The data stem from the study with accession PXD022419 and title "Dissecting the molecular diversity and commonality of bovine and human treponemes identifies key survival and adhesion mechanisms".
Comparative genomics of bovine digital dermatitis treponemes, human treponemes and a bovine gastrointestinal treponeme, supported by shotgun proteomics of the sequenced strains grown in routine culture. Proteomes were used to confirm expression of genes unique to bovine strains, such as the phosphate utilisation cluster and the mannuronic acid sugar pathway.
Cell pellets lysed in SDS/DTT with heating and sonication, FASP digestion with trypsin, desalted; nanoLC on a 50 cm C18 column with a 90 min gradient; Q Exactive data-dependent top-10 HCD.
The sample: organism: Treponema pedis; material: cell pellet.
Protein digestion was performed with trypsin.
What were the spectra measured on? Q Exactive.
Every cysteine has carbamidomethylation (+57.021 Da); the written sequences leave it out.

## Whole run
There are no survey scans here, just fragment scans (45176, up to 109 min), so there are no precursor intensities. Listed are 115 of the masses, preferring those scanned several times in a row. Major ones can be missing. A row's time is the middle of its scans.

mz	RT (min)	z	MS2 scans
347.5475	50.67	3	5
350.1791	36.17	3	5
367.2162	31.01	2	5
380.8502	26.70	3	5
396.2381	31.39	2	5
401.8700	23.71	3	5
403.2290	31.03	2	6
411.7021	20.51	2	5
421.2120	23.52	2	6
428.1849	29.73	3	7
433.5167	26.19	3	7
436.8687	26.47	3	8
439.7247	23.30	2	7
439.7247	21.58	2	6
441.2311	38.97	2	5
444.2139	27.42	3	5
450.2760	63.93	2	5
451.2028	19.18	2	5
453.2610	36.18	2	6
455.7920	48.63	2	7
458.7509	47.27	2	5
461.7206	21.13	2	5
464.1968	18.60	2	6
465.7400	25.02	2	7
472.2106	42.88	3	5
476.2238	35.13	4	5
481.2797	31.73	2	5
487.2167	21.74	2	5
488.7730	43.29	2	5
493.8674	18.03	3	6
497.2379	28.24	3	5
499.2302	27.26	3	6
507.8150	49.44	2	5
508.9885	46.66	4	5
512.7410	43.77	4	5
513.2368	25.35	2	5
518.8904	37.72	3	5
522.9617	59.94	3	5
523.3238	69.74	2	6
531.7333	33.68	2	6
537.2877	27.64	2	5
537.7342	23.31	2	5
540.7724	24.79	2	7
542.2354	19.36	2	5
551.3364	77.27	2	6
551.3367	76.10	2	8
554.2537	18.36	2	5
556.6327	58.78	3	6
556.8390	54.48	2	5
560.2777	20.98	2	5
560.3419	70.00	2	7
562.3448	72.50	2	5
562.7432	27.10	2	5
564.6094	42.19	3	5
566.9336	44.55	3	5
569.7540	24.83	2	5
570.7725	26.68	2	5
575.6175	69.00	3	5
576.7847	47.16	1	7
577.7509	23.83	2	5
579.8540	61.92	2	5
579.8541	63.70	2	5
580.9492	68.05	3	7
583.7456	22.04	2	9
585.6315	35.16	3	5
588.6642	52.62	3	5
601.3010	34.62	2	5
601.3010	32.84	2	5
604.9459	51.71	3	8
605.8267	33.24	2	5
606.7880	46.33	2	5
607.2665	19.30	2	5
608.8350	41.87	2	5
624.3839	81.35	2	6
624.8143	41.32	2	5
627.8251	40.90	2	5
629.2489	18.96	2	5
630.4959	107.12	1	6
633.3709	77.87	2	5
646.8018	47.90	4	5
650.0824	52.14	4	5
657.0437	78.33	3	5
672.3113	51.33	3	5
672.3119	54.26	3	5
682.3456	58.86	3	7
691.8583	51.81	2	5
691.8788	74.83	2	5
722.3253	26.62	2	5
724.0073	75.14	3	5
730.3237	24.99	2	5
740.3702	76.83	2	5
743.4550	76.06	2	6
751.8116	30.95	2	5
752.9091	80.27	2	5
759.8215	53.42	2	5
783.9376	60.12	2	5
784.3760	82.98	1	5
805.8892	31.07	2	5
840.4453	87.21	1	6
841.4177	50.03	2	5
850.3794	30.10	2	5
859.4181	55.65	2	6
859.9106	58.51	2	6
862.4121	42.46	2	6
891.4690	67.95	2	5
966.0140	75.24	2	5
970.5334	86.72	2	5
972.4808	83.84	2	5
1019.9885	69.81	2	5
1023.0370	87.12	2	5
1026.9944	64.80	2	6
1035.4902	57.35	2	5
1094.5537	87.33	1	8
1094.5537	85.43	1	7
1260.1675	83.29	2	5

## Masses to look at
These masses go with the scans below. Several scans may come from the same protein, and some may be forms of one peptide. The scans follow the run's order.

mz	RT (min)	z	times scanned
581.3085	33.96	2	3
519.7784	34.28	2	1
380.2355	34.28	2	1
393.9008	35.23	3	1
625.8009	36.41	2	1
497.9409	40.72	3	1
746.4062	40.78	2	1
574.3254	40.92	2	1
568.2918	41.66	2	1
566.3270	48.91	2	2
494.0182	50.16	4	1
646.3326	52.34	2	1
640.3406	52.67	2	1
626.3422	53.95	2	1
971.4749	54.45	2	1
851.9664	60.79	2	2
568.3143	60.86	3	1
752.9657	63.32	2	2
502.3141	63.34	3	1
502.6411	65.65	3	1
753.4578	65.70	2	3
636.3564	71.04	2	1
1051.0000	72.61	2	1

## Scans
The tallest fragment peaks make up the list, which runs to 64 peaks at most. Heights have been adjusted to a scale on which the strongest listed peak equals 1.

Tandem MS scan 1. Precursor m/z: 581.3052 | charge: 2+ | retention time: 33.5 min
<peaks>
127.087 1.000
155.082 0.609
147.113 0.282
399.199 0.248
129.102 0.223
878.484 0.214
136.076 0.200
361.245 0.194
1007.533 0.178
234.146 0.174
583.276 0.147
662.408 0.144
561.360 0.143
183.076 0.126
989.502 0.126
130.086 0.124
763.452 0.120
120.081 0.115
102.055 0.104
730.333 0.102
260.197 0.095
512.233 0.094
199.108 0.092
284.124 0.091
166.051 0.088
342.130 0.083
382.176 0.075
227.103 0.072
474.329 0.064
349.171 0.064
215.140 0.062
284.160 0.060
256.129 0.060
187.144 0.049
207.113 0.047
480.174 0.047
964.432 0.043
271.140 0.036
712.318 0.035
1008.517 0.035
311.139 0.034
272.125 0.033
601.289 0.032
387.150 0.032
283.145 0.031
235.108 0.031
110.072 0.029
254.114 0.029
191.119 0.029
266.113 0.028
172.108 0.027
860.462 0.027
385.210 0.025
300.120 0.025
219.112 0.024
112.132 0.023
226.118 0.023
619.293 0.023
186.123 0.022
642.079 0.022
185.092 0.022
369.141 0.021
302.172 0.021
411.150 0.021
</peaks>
Matched peaks: 147.113 y1 +K | 260.197 y2 +L | 361.245 y3 +T | 474.329 y4 +L | 561.360 y5 +S | 662.408 y6 +T | 763.452 y7 +T | 878.484 y8 +D | 1007.533 y9 +E | 155.082 b2 +GP | 284.124 b3 +E | 129.102 y1-H2O | 130.086 y1-NH3 | 266.113 b3-H2O | 127.087 a2 | 256.129 a3 | 187.144 internal-LT-CO | 199.108 internal-PE-CO | 215.140 internal-LT | 227.103 internal-PE | 284.160 internal-TSL-H2O | 302.172 internal-TSL | 342.130 internal-PED | 102.055 imm(E)
Peptide: GPEDTTSLTLK
Confidence in the match: confident
From: thymidine phosphorylase (pdp, S6A0K3, Treponema pedis)
Further peaks fit a co-eluting peptide: AQAYFAYDSK [z=2] - 234.146 y2 | 271.140 b3 | 349.171 y3 | 512.233 y4 | 583.276 y5

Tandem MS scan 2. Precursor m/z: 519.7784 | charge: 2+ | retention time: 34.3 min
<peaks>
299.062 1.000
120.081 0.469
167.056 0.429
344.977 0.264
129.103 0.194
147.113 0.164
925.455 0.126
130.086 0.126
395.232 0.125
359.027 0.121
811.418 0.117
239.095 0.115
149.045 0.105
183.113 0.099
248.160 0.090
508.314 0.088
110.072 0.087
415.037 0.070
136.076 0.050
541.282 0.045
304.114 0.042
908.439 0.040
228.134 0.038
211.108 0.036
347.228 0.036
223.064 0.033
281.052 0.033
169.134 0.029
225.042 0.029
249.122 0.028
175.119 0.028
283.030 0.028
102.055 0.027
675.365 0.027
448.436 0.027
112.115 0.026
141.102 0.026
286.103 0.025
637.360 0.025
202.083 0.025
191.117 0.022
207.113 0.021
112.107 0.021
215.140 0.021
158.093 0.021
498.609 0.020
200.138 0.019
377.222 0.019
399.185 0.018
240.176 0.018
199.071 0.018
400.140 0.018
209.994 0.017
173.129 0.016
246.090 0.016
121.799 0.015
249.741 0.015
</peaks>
Matched peaks: 147.113 y1 +K | 248.160 y2 +T | 395.232 y3 +F | 508.314 y4 +L | 637.360 y5 +E | 811.418 y7 +SS | 925.455 y8 +N | 228.134 b2 +IN | 129.103 y1-H2O | 130.086 y1-NH3 | 377.222 y3-H2O | 908.439 y8-NH3 | 211.108 b2-NH3 | 200.138 a2 | 286.103 internal-SSE-H2O | 304.114 internal-SSE | 102.055 imm(E) | 120.081 imm(F)
Peptide: INSSELFTK
Confidence in the match: confident
From: Polysaccharide deacetylase (TPE_0306, S5ZJS2, Treponema pedis)

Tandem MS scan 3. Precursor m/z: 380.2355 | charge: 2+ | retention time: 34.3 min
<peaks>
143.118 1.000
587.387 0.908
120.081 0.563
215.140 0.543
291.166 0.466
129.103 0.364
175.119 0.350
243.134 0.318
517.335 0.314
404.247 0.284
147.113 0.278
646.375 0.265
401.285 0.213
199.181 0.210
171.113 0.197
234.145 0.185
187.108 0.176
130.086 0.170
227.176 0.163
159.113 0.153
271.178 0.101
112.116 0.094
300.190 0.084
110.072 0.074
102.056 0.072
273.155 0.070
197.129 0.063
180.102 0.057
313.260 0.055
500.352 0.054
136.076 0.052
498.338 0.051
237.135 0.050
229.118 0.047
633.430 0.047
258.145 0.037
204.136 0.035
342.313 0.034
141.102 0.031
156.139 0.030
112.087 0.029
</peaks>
Matched peaks: 147.113 y1 +K | 234.145 y2 +S | 291.166 y3 +G | 404.247 y4 +L | 517.335 y5 +L | 646.375 y6 +E | 243.134 b2 +LE | 129.103 y1-H2O | 130.086 y1-NH3 | 273.155 y3-H2O | 215.140 a2 | 258.145 internal-LGS | 102.056 imm(E)
Peptide: LELLGSK
Confidence in the match: confident
From: Polysaccharide deacetylase (TPE_0306, S5ZJS2, Treponema pedis)

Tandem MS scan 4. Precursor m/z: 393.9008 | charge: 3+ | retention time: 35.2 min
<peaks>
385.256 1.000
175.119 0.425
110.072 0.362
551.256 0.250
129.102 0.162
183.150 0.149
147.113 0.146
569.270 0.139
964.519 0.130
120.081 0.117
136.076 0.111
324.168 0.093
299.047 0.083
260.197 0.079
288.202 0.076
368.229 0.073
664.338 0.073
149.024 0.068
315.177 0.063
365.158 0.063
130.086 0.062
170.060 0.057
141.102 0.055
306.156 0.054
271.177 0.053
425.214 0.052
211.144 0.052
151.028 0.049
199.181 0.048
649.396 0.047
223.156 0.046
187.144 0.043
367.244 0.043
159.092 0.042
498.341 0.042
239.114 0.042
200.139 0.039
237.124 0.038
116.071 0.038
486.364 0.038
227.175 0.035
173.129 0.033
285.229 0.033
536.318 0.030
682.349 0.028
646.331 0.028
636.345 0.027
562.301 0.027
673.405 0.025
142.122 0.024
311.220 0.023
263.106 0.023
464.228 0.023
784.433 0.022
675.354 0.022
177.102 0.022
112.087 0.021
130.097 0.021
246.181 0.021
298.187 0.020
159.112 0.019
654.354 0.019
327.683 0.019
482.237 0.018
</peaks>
Matched peaks: 175.119 y1 +R | 288.202 y2 +I | 385.256 y3 +P | 498.341 y4 +I | 324.168 b3 +SVH | 425.214 b4 +T | 482.237 b5 +G | 569.270 b6 +S | 682.349 b7 +I | 271.177 y2-NH3 | 367.244 y3-H2O | 368.229 y3-NH3 | 306.156 b3-H2O | 464.228 b5-H2O | 551.256 b6-H2O | 664.338 b7-H2O | 159.112 a2 | 654.354 a7 | 183.150 internal-IP-CO | 199.181 internal-II-CO | 211.144 internal-IP | 227.175 internal-II | 239.114 internal-HT | 110.072 imm(H) | 112.087 imm(R-NH3)
Peptide: SVHTGSIIPIR
Confidence in the match: confident
From: Polysaccharide deacetylase (TPE_0306, S5ZJS2, Treponema pedis)

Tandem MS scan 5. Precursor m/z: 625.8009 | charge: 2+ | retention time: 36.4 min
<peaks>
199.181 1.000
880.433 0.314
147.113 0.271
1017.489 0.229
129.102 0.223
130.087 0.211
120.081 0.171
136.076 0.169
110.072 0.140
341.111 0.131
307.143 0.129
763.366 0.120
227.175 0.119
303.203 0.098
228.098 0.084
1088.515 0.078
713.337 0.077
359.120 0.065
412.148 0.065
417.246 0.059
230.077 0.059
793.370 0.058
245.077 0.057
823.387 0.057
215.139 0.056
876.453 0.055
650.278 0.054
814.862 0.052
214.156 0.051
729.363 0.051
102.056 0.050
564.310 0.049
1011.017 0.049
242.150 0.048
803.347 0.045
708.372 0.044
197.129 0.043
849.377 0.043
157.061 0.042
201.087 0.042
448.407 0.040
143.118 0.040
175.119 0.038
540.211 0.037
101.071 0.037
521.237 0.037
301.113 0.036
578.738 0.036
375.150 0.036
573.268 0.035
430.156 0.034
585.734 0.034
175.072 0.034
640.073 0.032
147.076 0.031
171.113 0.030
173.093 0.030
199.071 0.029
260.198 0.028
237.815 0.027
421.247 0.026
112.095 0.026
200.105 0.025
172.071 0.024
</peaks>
Matched peaks: 147.113 y1 +K | 307.143 y2 +C | 521.237 y4 +DV | 650.278 y5 +E | 763.366 y6 +I | 876.453 y7 +I | 175.072 b2 +SS | 375.150 b4 +AE | 129.102 y1-H2O | 130.087 y1-NH3 | 157.061 b2-H2O | 228.098 b3-H2O | 147.076 a2 | 102.056 imm(E)
Peptide: SSAEIIEDVCK
Confidence in the match: confident
From: Polysaccharide deacetylase (TPE_0306, S5ZJS2, Treponema pedis)

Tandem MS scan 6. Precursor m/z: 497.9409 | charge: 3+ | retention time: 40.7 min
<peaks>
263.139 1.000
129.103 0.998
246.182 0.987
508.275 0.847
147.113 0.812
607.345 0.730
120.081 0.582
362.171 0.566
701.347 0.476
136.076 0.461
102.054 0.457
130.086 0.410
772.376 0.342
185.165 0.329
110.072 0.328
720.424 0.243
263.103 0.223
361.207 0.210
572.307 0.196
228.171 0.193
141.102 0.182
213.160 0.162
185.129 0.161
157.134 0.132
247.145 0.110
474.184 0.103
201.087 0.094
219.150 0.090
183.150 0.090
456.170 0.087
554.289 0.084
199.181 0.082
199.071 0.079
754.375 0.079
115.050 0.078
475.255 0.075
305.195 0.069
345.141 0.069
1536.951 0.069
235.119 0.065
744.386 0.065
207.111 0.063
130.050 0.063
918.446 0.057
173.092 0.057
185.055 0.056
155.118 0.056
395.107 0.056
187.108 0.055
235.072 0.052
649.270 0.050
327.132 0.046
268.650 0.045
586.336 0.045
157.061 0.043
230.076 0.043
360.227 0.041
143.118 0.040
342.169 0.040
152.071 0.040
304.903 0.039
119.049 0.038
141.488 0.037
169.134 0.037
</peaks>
Matched peaks: 147.113 y1 +K | 246.182 y2 +V | 361.207 y3 +D | 508.275 y4 +F | 607.345 y5 +V | 720.424 y6 +L | 228.171 b2 +KV | 572.307 b6 | 701.347 b7 +E | 772.376 b8 +A | 129.103 y1-H2O | 130.086 y1-NH3 | 141.102 b3-H2O^2+ | 554.289 b6-H2O | 342.169 b7-H2O^2+ | 754.375 b8-H2O | 744.386 a8 | 157.134 internal-AL-CO | 173.092 internal-AE-CO | 185.129 internal-AL | 185.165 internal-LV-CO | 201.087 internal-AE | 213.160 internal-LV | 219.150 internal-VF-CO | 247.145 internal-VF | 263.103 internal-FD | 345.141 internal-AEGS | 360.227 internal-LVF | 362.171 internal-VFD | 475.255 internal-LVFD | 102.054 imm(E) | 120.081 imm(F)
Peptide: KVAEGSEALVFDVK
Confidence in the match: confident
From: thymidine phosphorylase (pdp, S6A0K3, Treponema pedis)

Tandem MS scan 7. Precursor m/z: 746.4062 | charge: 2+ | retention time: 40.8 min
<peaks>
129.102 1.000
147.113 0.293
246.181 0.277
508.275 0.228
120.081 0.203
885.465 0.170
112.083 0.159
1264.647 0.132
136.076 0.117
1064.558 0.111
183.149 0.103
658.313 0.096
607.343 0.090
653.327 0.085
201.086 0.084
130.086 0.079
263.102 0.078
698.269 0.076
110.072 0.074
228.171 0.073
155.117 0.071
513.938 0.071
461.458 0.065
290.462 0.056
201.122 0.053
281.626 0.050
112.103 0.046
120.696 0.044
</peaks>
The same neutral mass as scan 6, in a different charge state and at about the same time. Recurring here: that scan's b2, y1, y2, y4 and y5.
Matched peaks: 147.113 y1 +K | 246.181 y2 +V | 508.275 y4 +FD | 607.343 y5 +V | 1064.558 y10 | 1264.647 y12 +AE | 228.171 b2 +KV | 885.465 b9 | 129.102 y1-H2O | 130.086 y1-NH3 | 201.086 internal-AE | 263.102 internal-FD | 120.081 imm(F)
Peptide: KVAEGSEALVFDVK
Confidence in the match: fairly confident
From: thymidine phosphorylase (pdp, S6A0K3, Treponema pedis)

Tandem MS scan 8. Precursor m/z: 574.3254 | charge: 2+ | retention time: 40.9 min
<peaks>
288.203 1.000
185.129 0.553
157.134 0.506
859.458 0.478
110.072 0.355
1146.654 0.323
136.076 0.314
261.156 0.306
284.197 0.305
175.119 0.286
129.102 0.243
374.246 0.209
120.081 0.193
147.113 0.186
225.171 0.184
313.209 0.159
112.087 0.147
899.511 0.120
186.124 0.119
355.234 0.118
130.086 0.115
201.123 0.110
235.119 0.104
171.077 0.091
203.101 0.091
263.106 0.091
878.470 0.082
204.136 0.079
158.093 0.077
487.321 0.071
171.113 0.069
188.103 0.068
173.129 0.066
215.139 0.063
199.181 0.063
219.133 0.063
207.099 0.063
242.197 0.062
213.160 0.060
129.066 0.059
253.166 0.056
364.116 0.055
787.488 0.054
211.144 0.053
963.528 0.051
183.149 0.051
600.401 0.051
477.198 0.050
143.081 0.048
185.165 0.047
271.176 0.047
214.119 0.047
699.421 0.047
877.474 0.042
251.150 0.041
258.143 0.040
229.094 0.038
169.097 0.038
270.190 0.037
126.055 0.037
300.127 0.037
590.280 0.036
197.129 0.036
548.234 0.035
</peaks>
Matched peaks: 147.113 y1 +K | 204.136 y2 +G | 261.156 y3 +G | 374.246 y4 +L | 487.321 y5 +I | 600.401 y6 +L | 963.528 y9 +SEM(ox) | 185.129 b2 +LA | 548.234 b5 +SEM(ox) | 129.102 y1-H2O | 130.086 y1-NH3 | 186.124 y2-H2O | 859.458 y8-NH3 | 157.134 a2 | 284.197 internal-ILG | 364.116 internal-SEM(ox)
Peptide: LASEM(ox)LILGGK
Confidence in the match: confident
From: thymidine phosphorylase (pdp, S6A0K3, Treponema pedis)

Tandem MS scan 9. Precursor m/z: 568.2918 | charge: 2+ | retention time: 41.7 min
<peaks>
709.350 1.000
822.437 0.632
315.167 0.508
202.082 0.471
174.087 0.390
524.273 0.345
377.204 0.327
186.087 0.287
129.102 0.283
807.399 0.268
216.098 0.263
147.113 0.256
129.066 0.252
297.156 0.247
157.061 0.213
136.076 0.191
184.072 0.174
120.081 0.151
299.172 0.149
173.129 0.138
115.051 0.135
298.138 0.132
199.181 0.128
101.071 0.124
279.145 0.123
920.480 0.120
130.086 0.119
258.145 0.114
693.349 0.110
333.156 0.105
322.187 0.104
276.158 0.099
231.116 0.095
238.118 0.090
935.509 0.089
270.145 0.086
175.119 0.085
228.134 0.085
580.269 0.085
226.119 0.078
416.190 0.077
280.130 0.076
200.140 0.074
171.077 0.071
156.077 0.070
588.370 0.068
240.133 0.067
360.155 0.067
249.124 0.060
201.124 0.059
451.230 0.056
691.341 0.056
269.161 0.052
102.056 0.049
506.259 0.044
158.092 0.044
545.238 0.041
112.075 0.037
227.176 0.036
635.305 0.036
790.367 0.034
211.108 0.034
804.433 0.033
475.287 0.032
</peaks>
Matched peaks: 175.119 y1 +R | 322.187 y2 +F | 451.230 y3 +E | 580.269 y4 +E | 693.349 y5 +I | 807.399 y6 +N | 920.480 y7 +L | 216.098 b2 +TN | 158.092 y1-NH3 | 790.367 y6-NH3 | 102.056 imm(E) | 120.081 imm(F)
Peptide: TNLNIEEFR
Confidence in the match: fairly confident
From: thymidine phosphorylase (pdp, S6A0K3, Treponema pedis)
Further peaks fit a co-eluting peptide: NSLIGQFTEK [z=2] - 147.113 y1 | 202.082 b2 | 315.167 b3 | 377.204 y3 | 524.273 y4 | 709.350 y6 | 822.437 y7

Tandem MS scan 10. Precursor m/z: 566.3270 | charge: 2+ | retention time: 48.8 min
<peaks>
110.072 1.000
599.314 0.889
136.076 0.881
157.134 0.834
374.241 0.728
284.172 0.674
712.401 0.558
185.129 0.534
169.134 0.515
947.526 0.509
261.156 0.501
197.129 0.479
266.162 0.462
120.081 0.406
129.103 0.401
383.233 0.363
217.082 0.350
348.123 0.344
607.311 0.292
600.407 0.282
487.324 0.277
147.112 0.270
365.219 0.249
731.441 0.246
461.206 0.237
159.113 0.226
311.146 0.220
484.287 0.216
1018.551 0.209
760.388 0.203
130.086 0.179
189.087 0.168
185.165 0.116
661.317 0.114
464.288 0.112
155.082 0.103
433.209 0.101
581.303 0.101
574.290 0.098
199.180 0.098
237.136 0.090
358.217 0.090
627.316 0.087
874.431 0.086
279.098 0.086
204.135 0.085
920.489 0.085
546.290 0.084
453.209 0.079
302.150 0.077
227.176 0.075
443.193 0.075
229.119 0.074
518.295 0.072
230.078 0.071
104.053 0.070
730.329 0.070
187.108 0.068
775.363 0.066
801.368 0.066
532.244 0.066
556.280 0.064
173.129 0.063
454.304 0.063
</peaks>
Against scan 8, the neutral mass is about 16.00 Da lighter. The peaks in common include scan 8's b2, y1, y2, y3, y4, y5 and y6. Shifted by that mass: scan 8's b5 to 532.244, y9 to 947.526.
Matched peaks: 147.112 y1 +K | 204.135 y2 +G | 261.156 y3 +G | 374.241 y4 +L | 487.324 y5 +I | 600.407 y6 +L | 731.441 y7 +M | 947.526 y9 +SE | 1018.551 y10 +A | 185.129 b2 +LA | 532.244 b5 +SEM | 129.103 y1-H2O | 130.086 y1-NH3 | 187.108 y2-NH3 | 627.316 b6-H2O | 157.134 a2 | 348.123 internal-SEM | 358.217 internal-MLI | 461.206 internal-SEML | 104.053 imm(M)
Peptide: LASEMLILGGK
Confidence in the match: confident
From: thymidine phosphorylase (pdp, S6A0K3, Treponema pedis)
Further peaks fit a co-eluting peptide: VPVSVYDNLIDTVHK [z=3] - 197.129 b2 | 284.172 y2 | 484.287 y4 | 599.314 y5 | 712.401 y6 | 760.388 b7 | 874.431 b8

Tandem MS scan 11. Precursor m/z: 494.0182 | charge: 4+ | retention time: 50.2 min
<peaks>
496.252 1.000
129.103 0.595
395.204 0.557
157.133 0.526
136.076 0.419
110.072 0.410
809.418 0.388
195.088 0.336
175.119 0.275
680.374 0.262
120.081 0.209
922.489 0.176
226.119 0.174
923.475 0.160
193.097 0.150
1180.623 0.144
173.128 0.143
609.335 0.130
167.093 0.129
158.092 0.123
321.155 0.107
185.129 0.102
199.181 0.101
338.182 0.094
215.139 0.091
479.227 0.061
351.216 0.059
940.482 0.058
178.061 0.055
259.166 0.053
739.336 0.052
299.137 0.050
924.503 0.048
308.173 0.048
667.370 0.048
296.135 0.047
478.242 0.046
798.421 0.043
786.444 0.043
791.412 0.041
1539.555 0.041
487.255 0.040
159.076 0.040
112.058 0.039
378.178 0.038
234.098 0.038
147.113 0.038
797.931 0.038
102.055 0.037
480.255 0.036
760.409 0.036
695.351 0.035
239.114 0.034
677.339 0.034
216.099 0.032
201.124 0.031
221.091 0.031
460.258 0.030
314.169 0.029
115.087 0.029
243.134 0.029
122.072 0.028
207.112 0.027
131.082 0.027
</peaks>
Matched peaks: 175.119 y1 +R | 338.182 y2 +Y | 395.204 y3 +G | 496.252 y4 +T | 609.335 y5 +I | 680.374 y6 +A | 809.418 y7 +E | 797.931 y15^2+ | 185.129 b2 +AL | 480.255 b5 +GHT | 695.351 b8 +GGT | 158.092 y1-NH3 | 321.155 y2-NH3 | 378.178 y3-NH3 | 478.242 y4-H2O | 479.227 y4-NH3 | 791.412 y7-H2O | 677.339 b8-H2O | 157.133 a2 | 131.082 internal-TG-CO | 159.076 internal-TG | 167.093 internal-GH-CO | 193.097 internal-GY-CO | 195.088 internal-GH | 215.139 internal-TL | 216.099 internal-TGG | 221.091 internal-GY | 239.114 internal-HT | 243.134 internal-LE | 296.135 internal-GHT | 308.173 internal-LGH | 314.169 internal-LEA | 102.055 imm(E) | 110.072 imm(H) | 136.076 imm(Y)
Peptide: ALGHTGGTLDKLEAITGYR
Confidence in the match: confident
From: thymidine phosphorylase (pdp, S6A0K3, Treponema pedis)

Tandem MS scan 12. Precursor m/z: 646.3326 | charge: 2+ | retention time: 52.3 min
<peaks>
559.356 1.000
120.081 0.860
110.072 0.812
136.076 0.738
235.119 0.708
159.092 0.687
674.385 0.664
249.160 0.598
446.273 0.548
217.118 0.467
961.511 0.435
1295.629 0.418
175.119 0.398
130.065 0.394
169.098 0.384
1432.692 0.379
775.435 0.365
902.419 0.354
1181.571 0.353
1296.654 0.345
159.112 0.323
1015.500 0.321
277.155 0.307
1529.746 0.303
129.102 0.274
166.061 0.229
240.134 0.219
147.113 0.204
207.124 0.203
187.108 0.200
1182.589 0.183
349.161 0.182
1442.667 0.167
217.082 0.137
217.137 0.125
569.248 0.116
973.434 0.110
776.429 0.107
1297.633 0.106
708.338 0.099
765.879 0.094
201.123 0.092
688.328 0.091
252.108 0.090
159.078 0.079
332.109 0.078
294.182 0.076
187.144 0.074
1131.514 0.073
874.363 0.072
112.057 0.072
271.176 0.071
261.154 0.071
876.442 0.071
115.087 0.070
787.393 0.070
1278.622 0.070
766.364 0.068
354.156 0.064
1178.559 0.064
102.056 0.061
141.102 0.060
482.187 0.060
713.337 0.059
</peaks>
Matched peaks: 147.113 y1 +K | 294.182 y2 +F | 688.328 y6 | 787.393 y7 +V | 902.419 y8 +D | 1015.500 y9 +I | 1178.559 y10 +Y | 277.155 b2 +IY | 129.102 y1-H2O | 249.160 a2 | 120.081 imm(F) | 136.076 imm(Y)
Peptide: IYIDVSSGYFK
Confidence in the match: confident
From: Polysaccharide deacetylase (TPE_0306, S5ZJS2, Treponema pedis)
Further peaks fit a co-eluting peptide: VSAFPHNGYWTDIGTIR [z=3] - 175.119 y1 | 187.108 b2 | 446.273 y4 | 559.356 y5 | 961.511 y8 | 1295.629 y11 | 1432.692 y12 | 1529.746 y13

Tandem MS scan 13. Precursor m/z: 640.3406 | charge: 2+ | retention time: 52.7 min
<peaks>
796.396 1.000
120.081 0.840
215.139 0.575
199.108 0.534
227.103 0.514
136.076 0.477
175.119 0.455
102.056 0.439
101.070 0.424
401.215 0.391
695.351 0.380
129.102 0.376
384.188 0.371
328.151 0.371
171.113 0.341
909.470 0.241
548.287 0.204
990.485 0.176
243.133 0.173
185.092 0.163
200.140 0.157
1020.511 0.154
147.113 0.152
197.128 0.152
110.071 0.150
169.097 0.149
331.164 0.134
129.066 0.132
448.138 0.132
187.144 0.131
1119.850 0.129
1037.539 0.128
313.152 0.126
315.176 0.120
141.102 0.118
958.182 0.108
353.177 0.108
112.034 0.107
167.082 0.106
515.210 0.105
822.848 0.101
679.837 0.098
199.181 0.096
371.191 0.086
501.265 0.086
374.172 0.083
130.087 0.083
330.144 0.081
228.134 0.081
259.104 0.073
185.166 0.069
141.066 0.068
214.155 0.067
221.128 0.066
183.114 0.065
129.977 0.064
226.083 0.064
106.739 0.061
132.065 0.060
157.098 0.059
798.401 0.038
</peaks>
Matched peaks: 175.119 y1 +R | 401.215 y3 +PE | 548.287 y4 +F | 695.351 y5 +F | 796.396 y6 +T | 1037.539 y8 +QL | 243.133 b2 +IE | 371.191 b3 +Q | 384.188 y3-NH3 | 1020.511 y8-NH3 | 353.177 b3-H2O | 215.139 a2 | 199.108 internal-PE-CO | 227.103 internal-PE | 374.172 internal-FPE | 101.070 imm(Q) | 102.056 imm(E) | 120.081 imm(F)
Peptide: IEQLTFFPER
Confidence in the match: confident
From: Polysaccharide deacetylase (TPE_0306, S5ZJS2, Treponema pedis)

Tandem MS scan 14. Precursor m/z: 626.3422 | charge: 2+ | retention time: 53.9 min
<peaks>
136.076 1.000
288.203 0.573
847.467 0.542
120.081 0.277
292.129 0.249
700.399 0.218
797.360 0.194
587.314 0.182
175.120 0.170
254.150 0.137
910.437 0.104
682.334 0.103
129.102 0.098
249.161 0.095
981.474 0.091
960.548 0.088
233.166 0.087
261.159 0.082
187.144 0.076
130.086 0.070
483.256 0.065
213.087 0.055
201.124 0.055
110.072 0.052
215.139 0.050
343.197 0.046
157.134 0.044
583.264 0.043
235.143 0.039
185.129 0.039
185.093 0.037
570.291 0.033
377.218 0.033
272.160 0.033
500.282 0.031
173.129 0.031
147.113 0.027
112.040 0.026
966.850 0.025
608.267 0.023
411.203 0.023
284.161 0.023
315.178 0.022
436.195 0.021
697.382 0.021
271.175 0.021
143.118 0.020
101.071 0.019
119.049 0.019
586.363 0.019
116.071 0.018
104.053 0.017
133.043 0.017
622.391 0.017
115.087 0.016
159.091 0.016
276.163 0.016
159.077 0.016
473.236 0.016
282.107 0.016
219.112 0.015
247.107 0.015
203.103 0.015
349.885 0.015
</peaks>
Matched peaks: 175.120 y1 +R | 288.203 y2 +I | 500.282 y4 +PD | 587.314 y5 +S | 700.399 y6 +I | 847.467 y7 +F | 960.548 y8 +I | 292.129 b3 +AGY | 271.175 y2-NH3 | 483.256 y4-NH3 | 570.291 y5-NH3 | 101.071 a2 | 173.129 internal-IS-CO | 185.093 internal-SP | 201.124 internal-IS | 213.087 internal-PD | 233.166 internal-IF-CO | 261.159 internal-IF | 120.081 imm(F) | 136.076 imm(Y)
Peptide: AGYIFISPDIR
Confidence in the match: confident
From: Polysaccharide deacetylase (TPE_0306, S5ZJS2, Treponema pedis)
Further peaks fit a co-eluting peptide: ASLALDVFCTR [z=2] - 159.077 b2 | 272.160 b3 | 343.197 b4 | 436.195 y3 | 583.264 y4 | 682.334 y5 | 797.360 y6

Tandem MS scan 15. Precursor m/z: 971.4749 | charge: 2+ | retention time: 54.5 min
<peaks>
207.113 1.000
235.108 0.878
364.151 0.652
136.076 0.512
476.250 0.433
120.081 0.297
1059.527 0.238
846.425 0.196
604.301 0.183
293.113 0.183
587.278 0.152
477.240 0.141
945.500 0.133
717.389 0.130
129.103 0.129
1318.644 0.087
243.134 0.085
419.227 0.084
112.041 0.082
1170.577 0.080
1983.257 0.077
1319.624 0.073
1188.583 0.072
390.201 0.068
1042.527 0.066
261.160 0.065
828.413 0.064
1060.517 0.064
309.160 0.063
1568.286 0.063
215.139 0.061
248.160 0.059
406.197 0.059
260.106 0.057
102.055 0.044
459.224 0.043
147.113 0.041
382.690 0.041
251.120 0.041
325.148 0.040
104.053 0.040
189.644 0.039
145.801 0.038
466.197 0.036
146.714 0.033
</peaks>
Matched peaks: 147.113 y1 +K | 248.160 y2 +T | 419.227 y4 +GN | 476.250 y5 +G | 604.301 y6 +Q | 717.389 y7 +L | 846.425 y8 +E | 945.500 y9 +V | 1059.527 y10 +N | 1318.644 y12 +MQ | 235.108 b2 +AY | 364.151 b3 +E | 477.240 b4 +L | 129.103 y1-H2O | 587.278 y6-NH3 | 828.413 y8-H2O | 1042.527 y10-NH3 | 1170.577 y11-NH3 | 459.224 b4-H2O | 207.113 a2 | 215.139 internal-EL-CO | 243.134 internal-EL | 260.106 internal-MQ | 261.160 internal-LF | 293.113 internal-YE | 390.201 internal-ELF | 406.197 internal-YEL | 102.055 imm(E) | 104.053 imm(M) | 120.081 imm(F) | 136.076 imm(Y)
Peptide: AYELFMQNVELQGGNTK
Confidence in the match: confident
From: thymidine phosphorylase (pdp, S6A0K3, Treponema pedis)

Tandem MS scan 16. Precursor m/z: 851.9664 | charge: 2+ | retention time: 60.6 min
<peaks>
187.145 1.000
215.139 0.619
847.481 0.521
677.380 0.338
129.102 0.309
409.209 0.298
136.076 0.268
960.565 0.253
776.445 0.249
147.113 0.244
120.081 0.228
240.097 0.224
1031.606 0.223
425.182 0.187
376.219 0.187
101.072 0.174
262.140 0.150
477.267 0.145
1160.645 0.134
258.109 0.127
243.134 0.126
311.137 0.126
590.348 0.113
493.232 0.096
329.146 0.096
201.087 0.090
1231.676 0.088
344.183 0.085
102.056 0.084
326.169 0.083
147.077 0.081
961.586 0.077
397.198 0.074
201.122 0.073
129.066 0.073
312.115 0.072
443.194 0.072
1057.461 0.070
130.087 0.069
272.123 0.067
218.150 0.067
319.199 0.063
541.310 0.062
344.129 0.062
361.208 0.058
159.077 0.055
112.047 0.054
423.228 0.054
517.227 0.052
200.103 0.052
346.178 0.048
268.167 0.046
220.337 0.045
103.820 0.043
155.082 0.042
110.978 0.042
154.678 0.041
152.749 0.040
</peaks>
Matched peaks: 147.113 y1 +K | 218.150 y2 +A | 319.199 y3 +T | 376.219 y4 +G | 477.267 y5 +T | 590.348 y6 +L | 677.380 y7 +S | 776.445 y8 +V | 847.481 y9 +A | 960.565 y10 +L | 1031.606 y11 +A | 1160.645 y12 +E | 1231.676 y13 +A | 215.139 b2 +TL | 344.183 b3 +E | 129.102 y1-H2O | 130.087 y1-NH3 | 201.122 y2-NH3 | 326.169 b3-H2O | 187.145 a2 | 159.077 internal-TG | 200.103 internal-QA | 201.087 internal-AE | 240.097 internal-EQ-H2O | 243.134 internal-LE | 258.109 internal-EQ | 272.123 internal-AEA | 311.137 internal-EQA-H2O | 329.146 internal-EQA | 101.072 imm(Q) | 102.056 imm(E)
Peptide: TLEQAEALAVSLTGTAK
Confidence in the match: confident
From: thymidine phosphorylase (pdp, S6A0K3, Treponema pedis)

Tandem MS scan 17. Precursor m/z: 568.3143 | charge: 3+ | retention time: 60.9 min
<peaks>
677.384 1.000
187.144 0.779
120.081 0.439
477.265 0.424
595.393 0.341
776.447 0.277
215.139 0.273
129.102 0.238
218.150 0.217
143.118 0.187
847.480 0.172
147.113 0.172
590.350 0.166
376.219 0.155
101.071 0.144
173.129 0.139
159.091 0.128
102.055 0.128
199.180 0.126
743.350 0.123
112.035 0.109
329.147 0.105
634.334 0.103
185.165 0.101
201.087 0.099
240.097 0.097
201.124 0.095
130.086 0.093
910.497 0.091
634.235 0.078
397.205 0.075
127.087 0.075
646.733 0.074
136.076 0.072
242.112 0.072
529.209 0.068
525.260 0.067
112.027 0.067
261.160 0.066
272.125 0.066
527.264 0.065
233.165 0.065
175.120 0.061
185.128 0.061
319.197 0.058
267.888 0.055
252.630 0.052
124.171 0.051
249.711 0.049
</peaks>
The same neutral mass as scan 16, at another charge and at about the same time. The peaks in common include that scan's y2, y3, y4, y5, y6, y7, y8 and y9.
Matched peaks: 147.113 y1 +K | 218.150 y2 +A | 319.197 y3 +T | 376.219 y4 +G | 477.265 y5 +T | 590.350 y6 +L | 677.384 y7 +S | 776.447 y8 +V | 847.480 y9 +A | 215.139 b2 +TL | 743.350 b7 | 129.102 y1-H2O | 130.086 y1-NH3 | 201.124 y2-NH3 | 525.260 b5-H2O | 187.144 a2 | 185.128 internal-AL | 201.087 internal-AE | 272.125 internal-AEA | 329.147 internal-EQA | 101.071 imm(Q) | 102.055 imm(E)
Peptide: TLEQAEALAVSLTGTAK
Confidence in the match: confident
From: thymidine phosphorylase (pdp, S6A0K3, Treponema pedis)

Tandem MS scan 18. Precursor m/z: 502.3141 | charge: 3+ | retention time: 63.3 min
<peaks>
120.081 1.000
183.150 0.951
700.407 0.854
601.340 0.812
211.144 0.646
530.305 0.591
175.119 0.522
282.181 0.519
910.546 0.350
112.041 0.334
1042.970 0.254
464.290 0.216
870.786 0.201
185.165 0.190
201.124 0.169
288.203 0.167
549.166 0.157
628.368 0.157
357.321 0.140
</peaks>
Matched peaks: 175.119 y1 +R | 288.203 y2 +I | 530.305 y5 +ANG | 601.340 y6 +A | 700.407 y7 +V | 910.546 y9 +PI | 201.124 b2 +LS | 183.150 internal-LP-CO | 211.144 internal-LP | 282.181 internal-PLA
Peptide: LSLPLAPIVAANGIR
Confidence in the match: confident
From: thymidine phosphorylase (pdp, S6A0K3, Treponema pedis)

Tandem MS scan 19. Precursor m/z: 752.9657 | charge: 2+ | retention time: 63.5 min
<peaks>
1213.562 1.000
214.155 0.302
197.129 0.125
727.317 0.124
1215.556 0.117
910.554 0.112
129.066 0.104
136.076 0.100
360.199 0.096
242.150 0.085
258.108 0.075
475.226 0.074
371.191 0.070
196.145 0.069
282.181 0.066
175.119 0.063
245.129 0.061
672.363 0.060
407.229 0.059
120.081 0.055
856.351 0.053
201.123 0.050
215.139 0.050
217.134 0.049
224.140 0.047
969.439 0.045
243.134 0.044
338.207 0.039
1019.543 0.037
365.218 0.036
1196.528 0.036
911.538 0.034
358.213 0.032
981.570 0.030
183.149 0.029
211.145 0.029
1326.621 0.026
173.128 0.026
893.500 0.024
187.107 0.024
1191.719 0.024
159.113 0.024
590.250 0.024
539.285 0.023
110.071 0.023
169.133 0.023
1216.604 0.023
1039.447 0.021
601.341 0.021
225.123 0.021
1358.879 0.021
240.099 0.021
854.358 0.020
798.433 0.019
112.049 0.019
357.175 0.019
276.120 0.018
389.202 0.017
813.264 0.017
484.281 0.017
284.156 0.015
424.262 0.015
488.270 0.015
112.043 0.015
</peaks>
Same neutral mass as scan 18, at another charge and at about the same time. The peaks in common include that scan's b2, y1, y6 and y9.
Matched peaks: 175.119 y1 +R | 601.341 y6 | 910.554 y9 +PIV | 1191.719 y12 +PLA | 201.123 b2 +LS | 173.128 a2
Peptide: LSLPLAPIVAANGIR
Confidence in the match: fairly confident
From: thymidine phosphorylase (pdp, S6A0K3, Treponema pedis)
Further peaks fit a co-eluting peptide: QIISVSTSLIPFLEHDDANR [z=3] - 242.150 b2 | 360.199 y3 | 475.226 y4 | 590.250 y5 | 727.317 y6 | 856.351 y7 | 969.439 y8 | 1213.562 y10

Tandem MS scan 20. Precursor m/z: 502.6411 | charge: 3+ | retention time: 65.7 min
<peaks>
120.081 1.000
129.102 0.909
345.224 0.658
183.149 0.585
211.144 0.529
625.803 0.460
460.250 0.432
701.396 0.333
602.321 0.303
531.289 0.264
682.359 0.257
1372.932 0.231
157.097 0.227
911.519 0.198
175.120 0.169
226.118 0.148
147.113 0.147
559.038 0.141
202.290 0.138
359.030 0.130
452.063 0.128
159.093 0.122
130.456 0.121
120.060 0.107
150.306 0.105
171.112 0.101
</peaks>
Compared with scan 18, the neutral mass is about 0.98 Da heavier. Shared peaks include that scan's y1. Shifted by that mass: that scan's y5 to 531.289, y6 to 602.321, y7 to 701.396, y9 to 911.519.
Matched peaks: 175.120 y1 +R | 345.224 y3 +GI | 460.250 y4 +N(deam) | 531.289 y5 +A | 602.321 y6 +A | 701.396 y7 +V | 911.519 y9 +PI
Peptide: LSLPLAPIVAAN(deam)GIR
Confidence in the match: confident
From: thymidine phosphorylase (pdp, S6A0K3, Treponema pedis)

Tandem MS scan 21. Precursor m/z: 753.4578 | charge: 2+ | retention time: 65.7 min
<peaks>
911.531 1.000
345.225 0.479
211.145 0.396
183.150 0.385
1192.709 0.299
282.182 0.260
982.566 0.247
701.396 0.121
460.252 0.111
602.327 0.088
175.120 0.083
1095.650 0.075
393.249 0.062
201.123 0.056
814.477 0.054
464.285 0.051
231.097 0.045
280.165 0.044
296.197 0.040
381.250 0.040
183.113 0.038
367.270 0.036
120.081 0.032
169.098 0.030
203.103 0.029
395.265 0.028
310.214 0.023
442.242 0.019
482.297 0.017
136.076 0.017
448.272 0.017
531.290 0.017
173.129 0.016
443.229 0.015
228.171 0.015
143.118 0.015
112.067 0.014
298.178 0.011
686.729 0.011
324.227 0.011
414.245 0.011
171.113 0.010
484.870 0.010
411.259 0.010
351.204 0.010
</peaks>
The same neutral mass as scan 20, at another charge and at about the same time. Recurring here: that scan's y1, y3, y4, y5, y6, y7 and y9.
Matched peaks: 175.120 y1 +R | 345.225 y3 +GI | 460.252 y4 +N(deam) | 531.290 y5 +A | 602.327 y6 +A | 701.396 y7 +V | 351.204 y7^2+ | 814.477 y8 +I | 911.531 y9 +P | 982.566 y10 +A | 1095.650 y11 +L | 1192.709 y12 +P | 201.123 b2 +LS | 411.259 b4 +LP | 442.242 y4-H2O | 443.229 y4-NH3 | 183.113 b2-H2O | 296.197 b3-H2O | 393.249 b4-H2O | 173.129 a2 | 143.118 internal-VA-CO | 169.098 internal-AP | 171.113 internal-VA | 183.150 internal-LP-CO | 211.145 internal-LP | 280.165 internal-SLP-H2O | 282.182 internal-PLA | 298.178 internal-SLP | 310.214 internal-PIV | 324.227 internal-LPL | 381.250 internal-APIV | 395.265 internal-LPLA
Peptide: LSLPLAPIVAAN(deam)GIR
Confidence in the match: confident
From: thymidine phosphorylase (pdp, S6A0K3, Treponema pedis)

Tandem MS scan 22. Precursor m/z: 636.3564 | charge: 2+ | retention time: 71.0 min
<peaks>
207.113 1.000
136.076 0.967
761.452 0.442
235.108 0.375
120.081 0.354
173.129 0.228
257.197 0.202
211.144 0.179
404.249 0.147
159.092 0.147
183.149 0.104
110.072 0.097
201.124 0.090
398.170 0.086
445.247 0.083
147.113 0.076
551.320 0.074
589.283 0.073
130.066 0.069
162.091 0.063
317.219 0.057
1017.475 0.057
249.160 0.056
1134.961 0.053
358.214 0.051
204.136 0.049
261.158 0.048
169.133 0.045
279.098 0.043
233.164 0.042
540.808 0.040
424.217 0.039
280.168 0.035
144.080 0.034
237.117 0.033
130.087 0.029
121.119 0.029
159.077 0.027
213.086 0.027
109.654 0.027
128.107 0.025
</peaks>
Matched peaks: 147.113 y1 +K | 204.136 y2 +G | 317.219 y3 +L | 404.249 y4 +S | 551.320 y5 +F | 761.452 y7 +PL | 235.108 b2 +SF | 398.170 b3 +Y | 130.087 y1-NH3 | 207.113 a2 | 173.129 internal-SL-CO | 183.149 internal-LP-CO | 201.124 internal-SL | 211.144 internal-LP | 233.164 internal-LF-CO | 261.158 internal-LF | 358.214 internal-PLF | 445.247 internal-PLFS | 120.081 imm(F) | 136.076 imm(Y)
Peptide: SFYLPLFSLGK
Confidence in the match: confident
From: Polysaccharide deacetylase (TPE_0306, S5ZJS2, Treponema pedis)

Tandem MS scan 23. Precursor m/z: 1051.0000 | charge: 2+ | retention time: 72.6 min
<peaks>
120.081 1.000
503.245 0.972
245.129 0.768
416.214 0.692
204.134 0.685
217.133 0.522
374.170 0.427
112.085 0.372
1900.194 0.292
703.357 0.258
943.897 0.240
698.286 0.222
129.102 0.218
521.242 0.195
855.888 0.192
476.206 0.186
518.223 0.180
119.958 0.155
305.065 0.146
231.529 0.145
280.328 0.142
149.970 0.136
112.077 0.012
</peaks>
Matched peaks: 204.134 y2 +GK | 416.214 y4 +PD | 503.245 y5 +S | 703.357 y7 +SI | 245.129 b2 +FP | 521.242 b4 +FE | 129.102 y1-H2O | 217.133 a2 | 374.170 internal-PFE | 518.223 internal-PASDF | 120.081 imm(F)
Peptide: FPFEFNPASDFVSISPDGK
Confidence in the match: fairly confident
From: Polysaccharide deacetylase (TPE_0306, S5ZJS2, Treponema pedis)

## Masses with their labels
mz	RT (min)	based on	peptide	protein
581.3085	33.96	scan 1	GPEDTTSLTLK	pdp
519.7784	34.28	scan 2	INSSELFTK	Polysaccharide deacetylase (S5ZJS2)
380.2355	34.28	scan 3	LELLGSK	Polysaccharide deacetylase (S5ZJS2)
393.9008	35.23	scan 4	SVHTGSIIPIR	Polysaccharide deacetylase (S5ZJS2)
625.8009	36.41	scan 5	SSAEIIEDVCK	Polysaccharide deacetylase (S5ZJS2)
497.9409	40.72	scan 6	KVAEGSEALVFDVK	pdp
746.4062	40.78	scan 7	KVAEGSEALVFDVK	pdp
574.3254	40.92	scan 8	LASEM(ox)LILGGK	pdp
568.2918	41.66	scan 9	TNLNIEEFR	pdp
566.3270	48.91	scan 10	LASEMLILGGK	pdp
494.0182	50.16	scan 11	ALGHTGGTLDKLEAITGYR	pdp
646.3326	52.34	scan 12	IYIDVSSGYFK	Polysaccharide deacetylase (S5ZJS2)
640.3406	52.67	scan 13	IEQLTFFPER	Polysaccharide deacetylase (S5ZJS2)
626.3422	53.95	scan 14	AGYIFISPDIR	Polysaccharide deacetylase (S5ZJS2)
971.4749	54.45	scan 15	AYELFMQNVELQGGNTK	pdp
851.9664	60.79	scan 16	TLEQAEALAVSLTGTAK	pdp
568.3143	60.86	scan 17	TLEQAEALAVSLTGTAK	pdp
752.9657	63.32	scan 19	LSLPLAPIVAANGIR	pdp
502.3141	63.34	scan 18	LSLPLAPIVAANGIR	pdp
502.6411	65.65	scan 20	LSLPLAPIVAAN(deam)GIR	pdp
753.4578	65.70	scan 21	LSLPLAPIVAAN(deam)GIR	pdp
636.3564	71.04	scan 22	SFYLPLFSLGK	Polysaccharide deacetylase (S5ZJS2)
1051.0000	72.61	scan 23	FPFEFNPASDFVSISPDGK	Polysaccharide deacetylase (S5ZJS2)

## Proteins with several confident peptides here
- Scans 1, 6, 7, 8, 9, 10, 11, 15, 16, 17, 18, 19, 20 and 21: 8 peptides of thymidine phosphorylase (pdp, S6A0K3, Treponema pedis). These scans cover residues 96-110, 118-145, 193-206, 215-231, 269-290 and 310-326 of its 441 residues.
- Scans 2, 3, 4, 5, 12, 13, 14, 22 and 23: 9 peptides of Polysaccharide deacetylase (TPE_0306, S5ZJS2, Treponema pedis). These scans cover residues 64-80, 234-253, 258-276, 505-515, 684-694 and 713-734 of its 773 residues.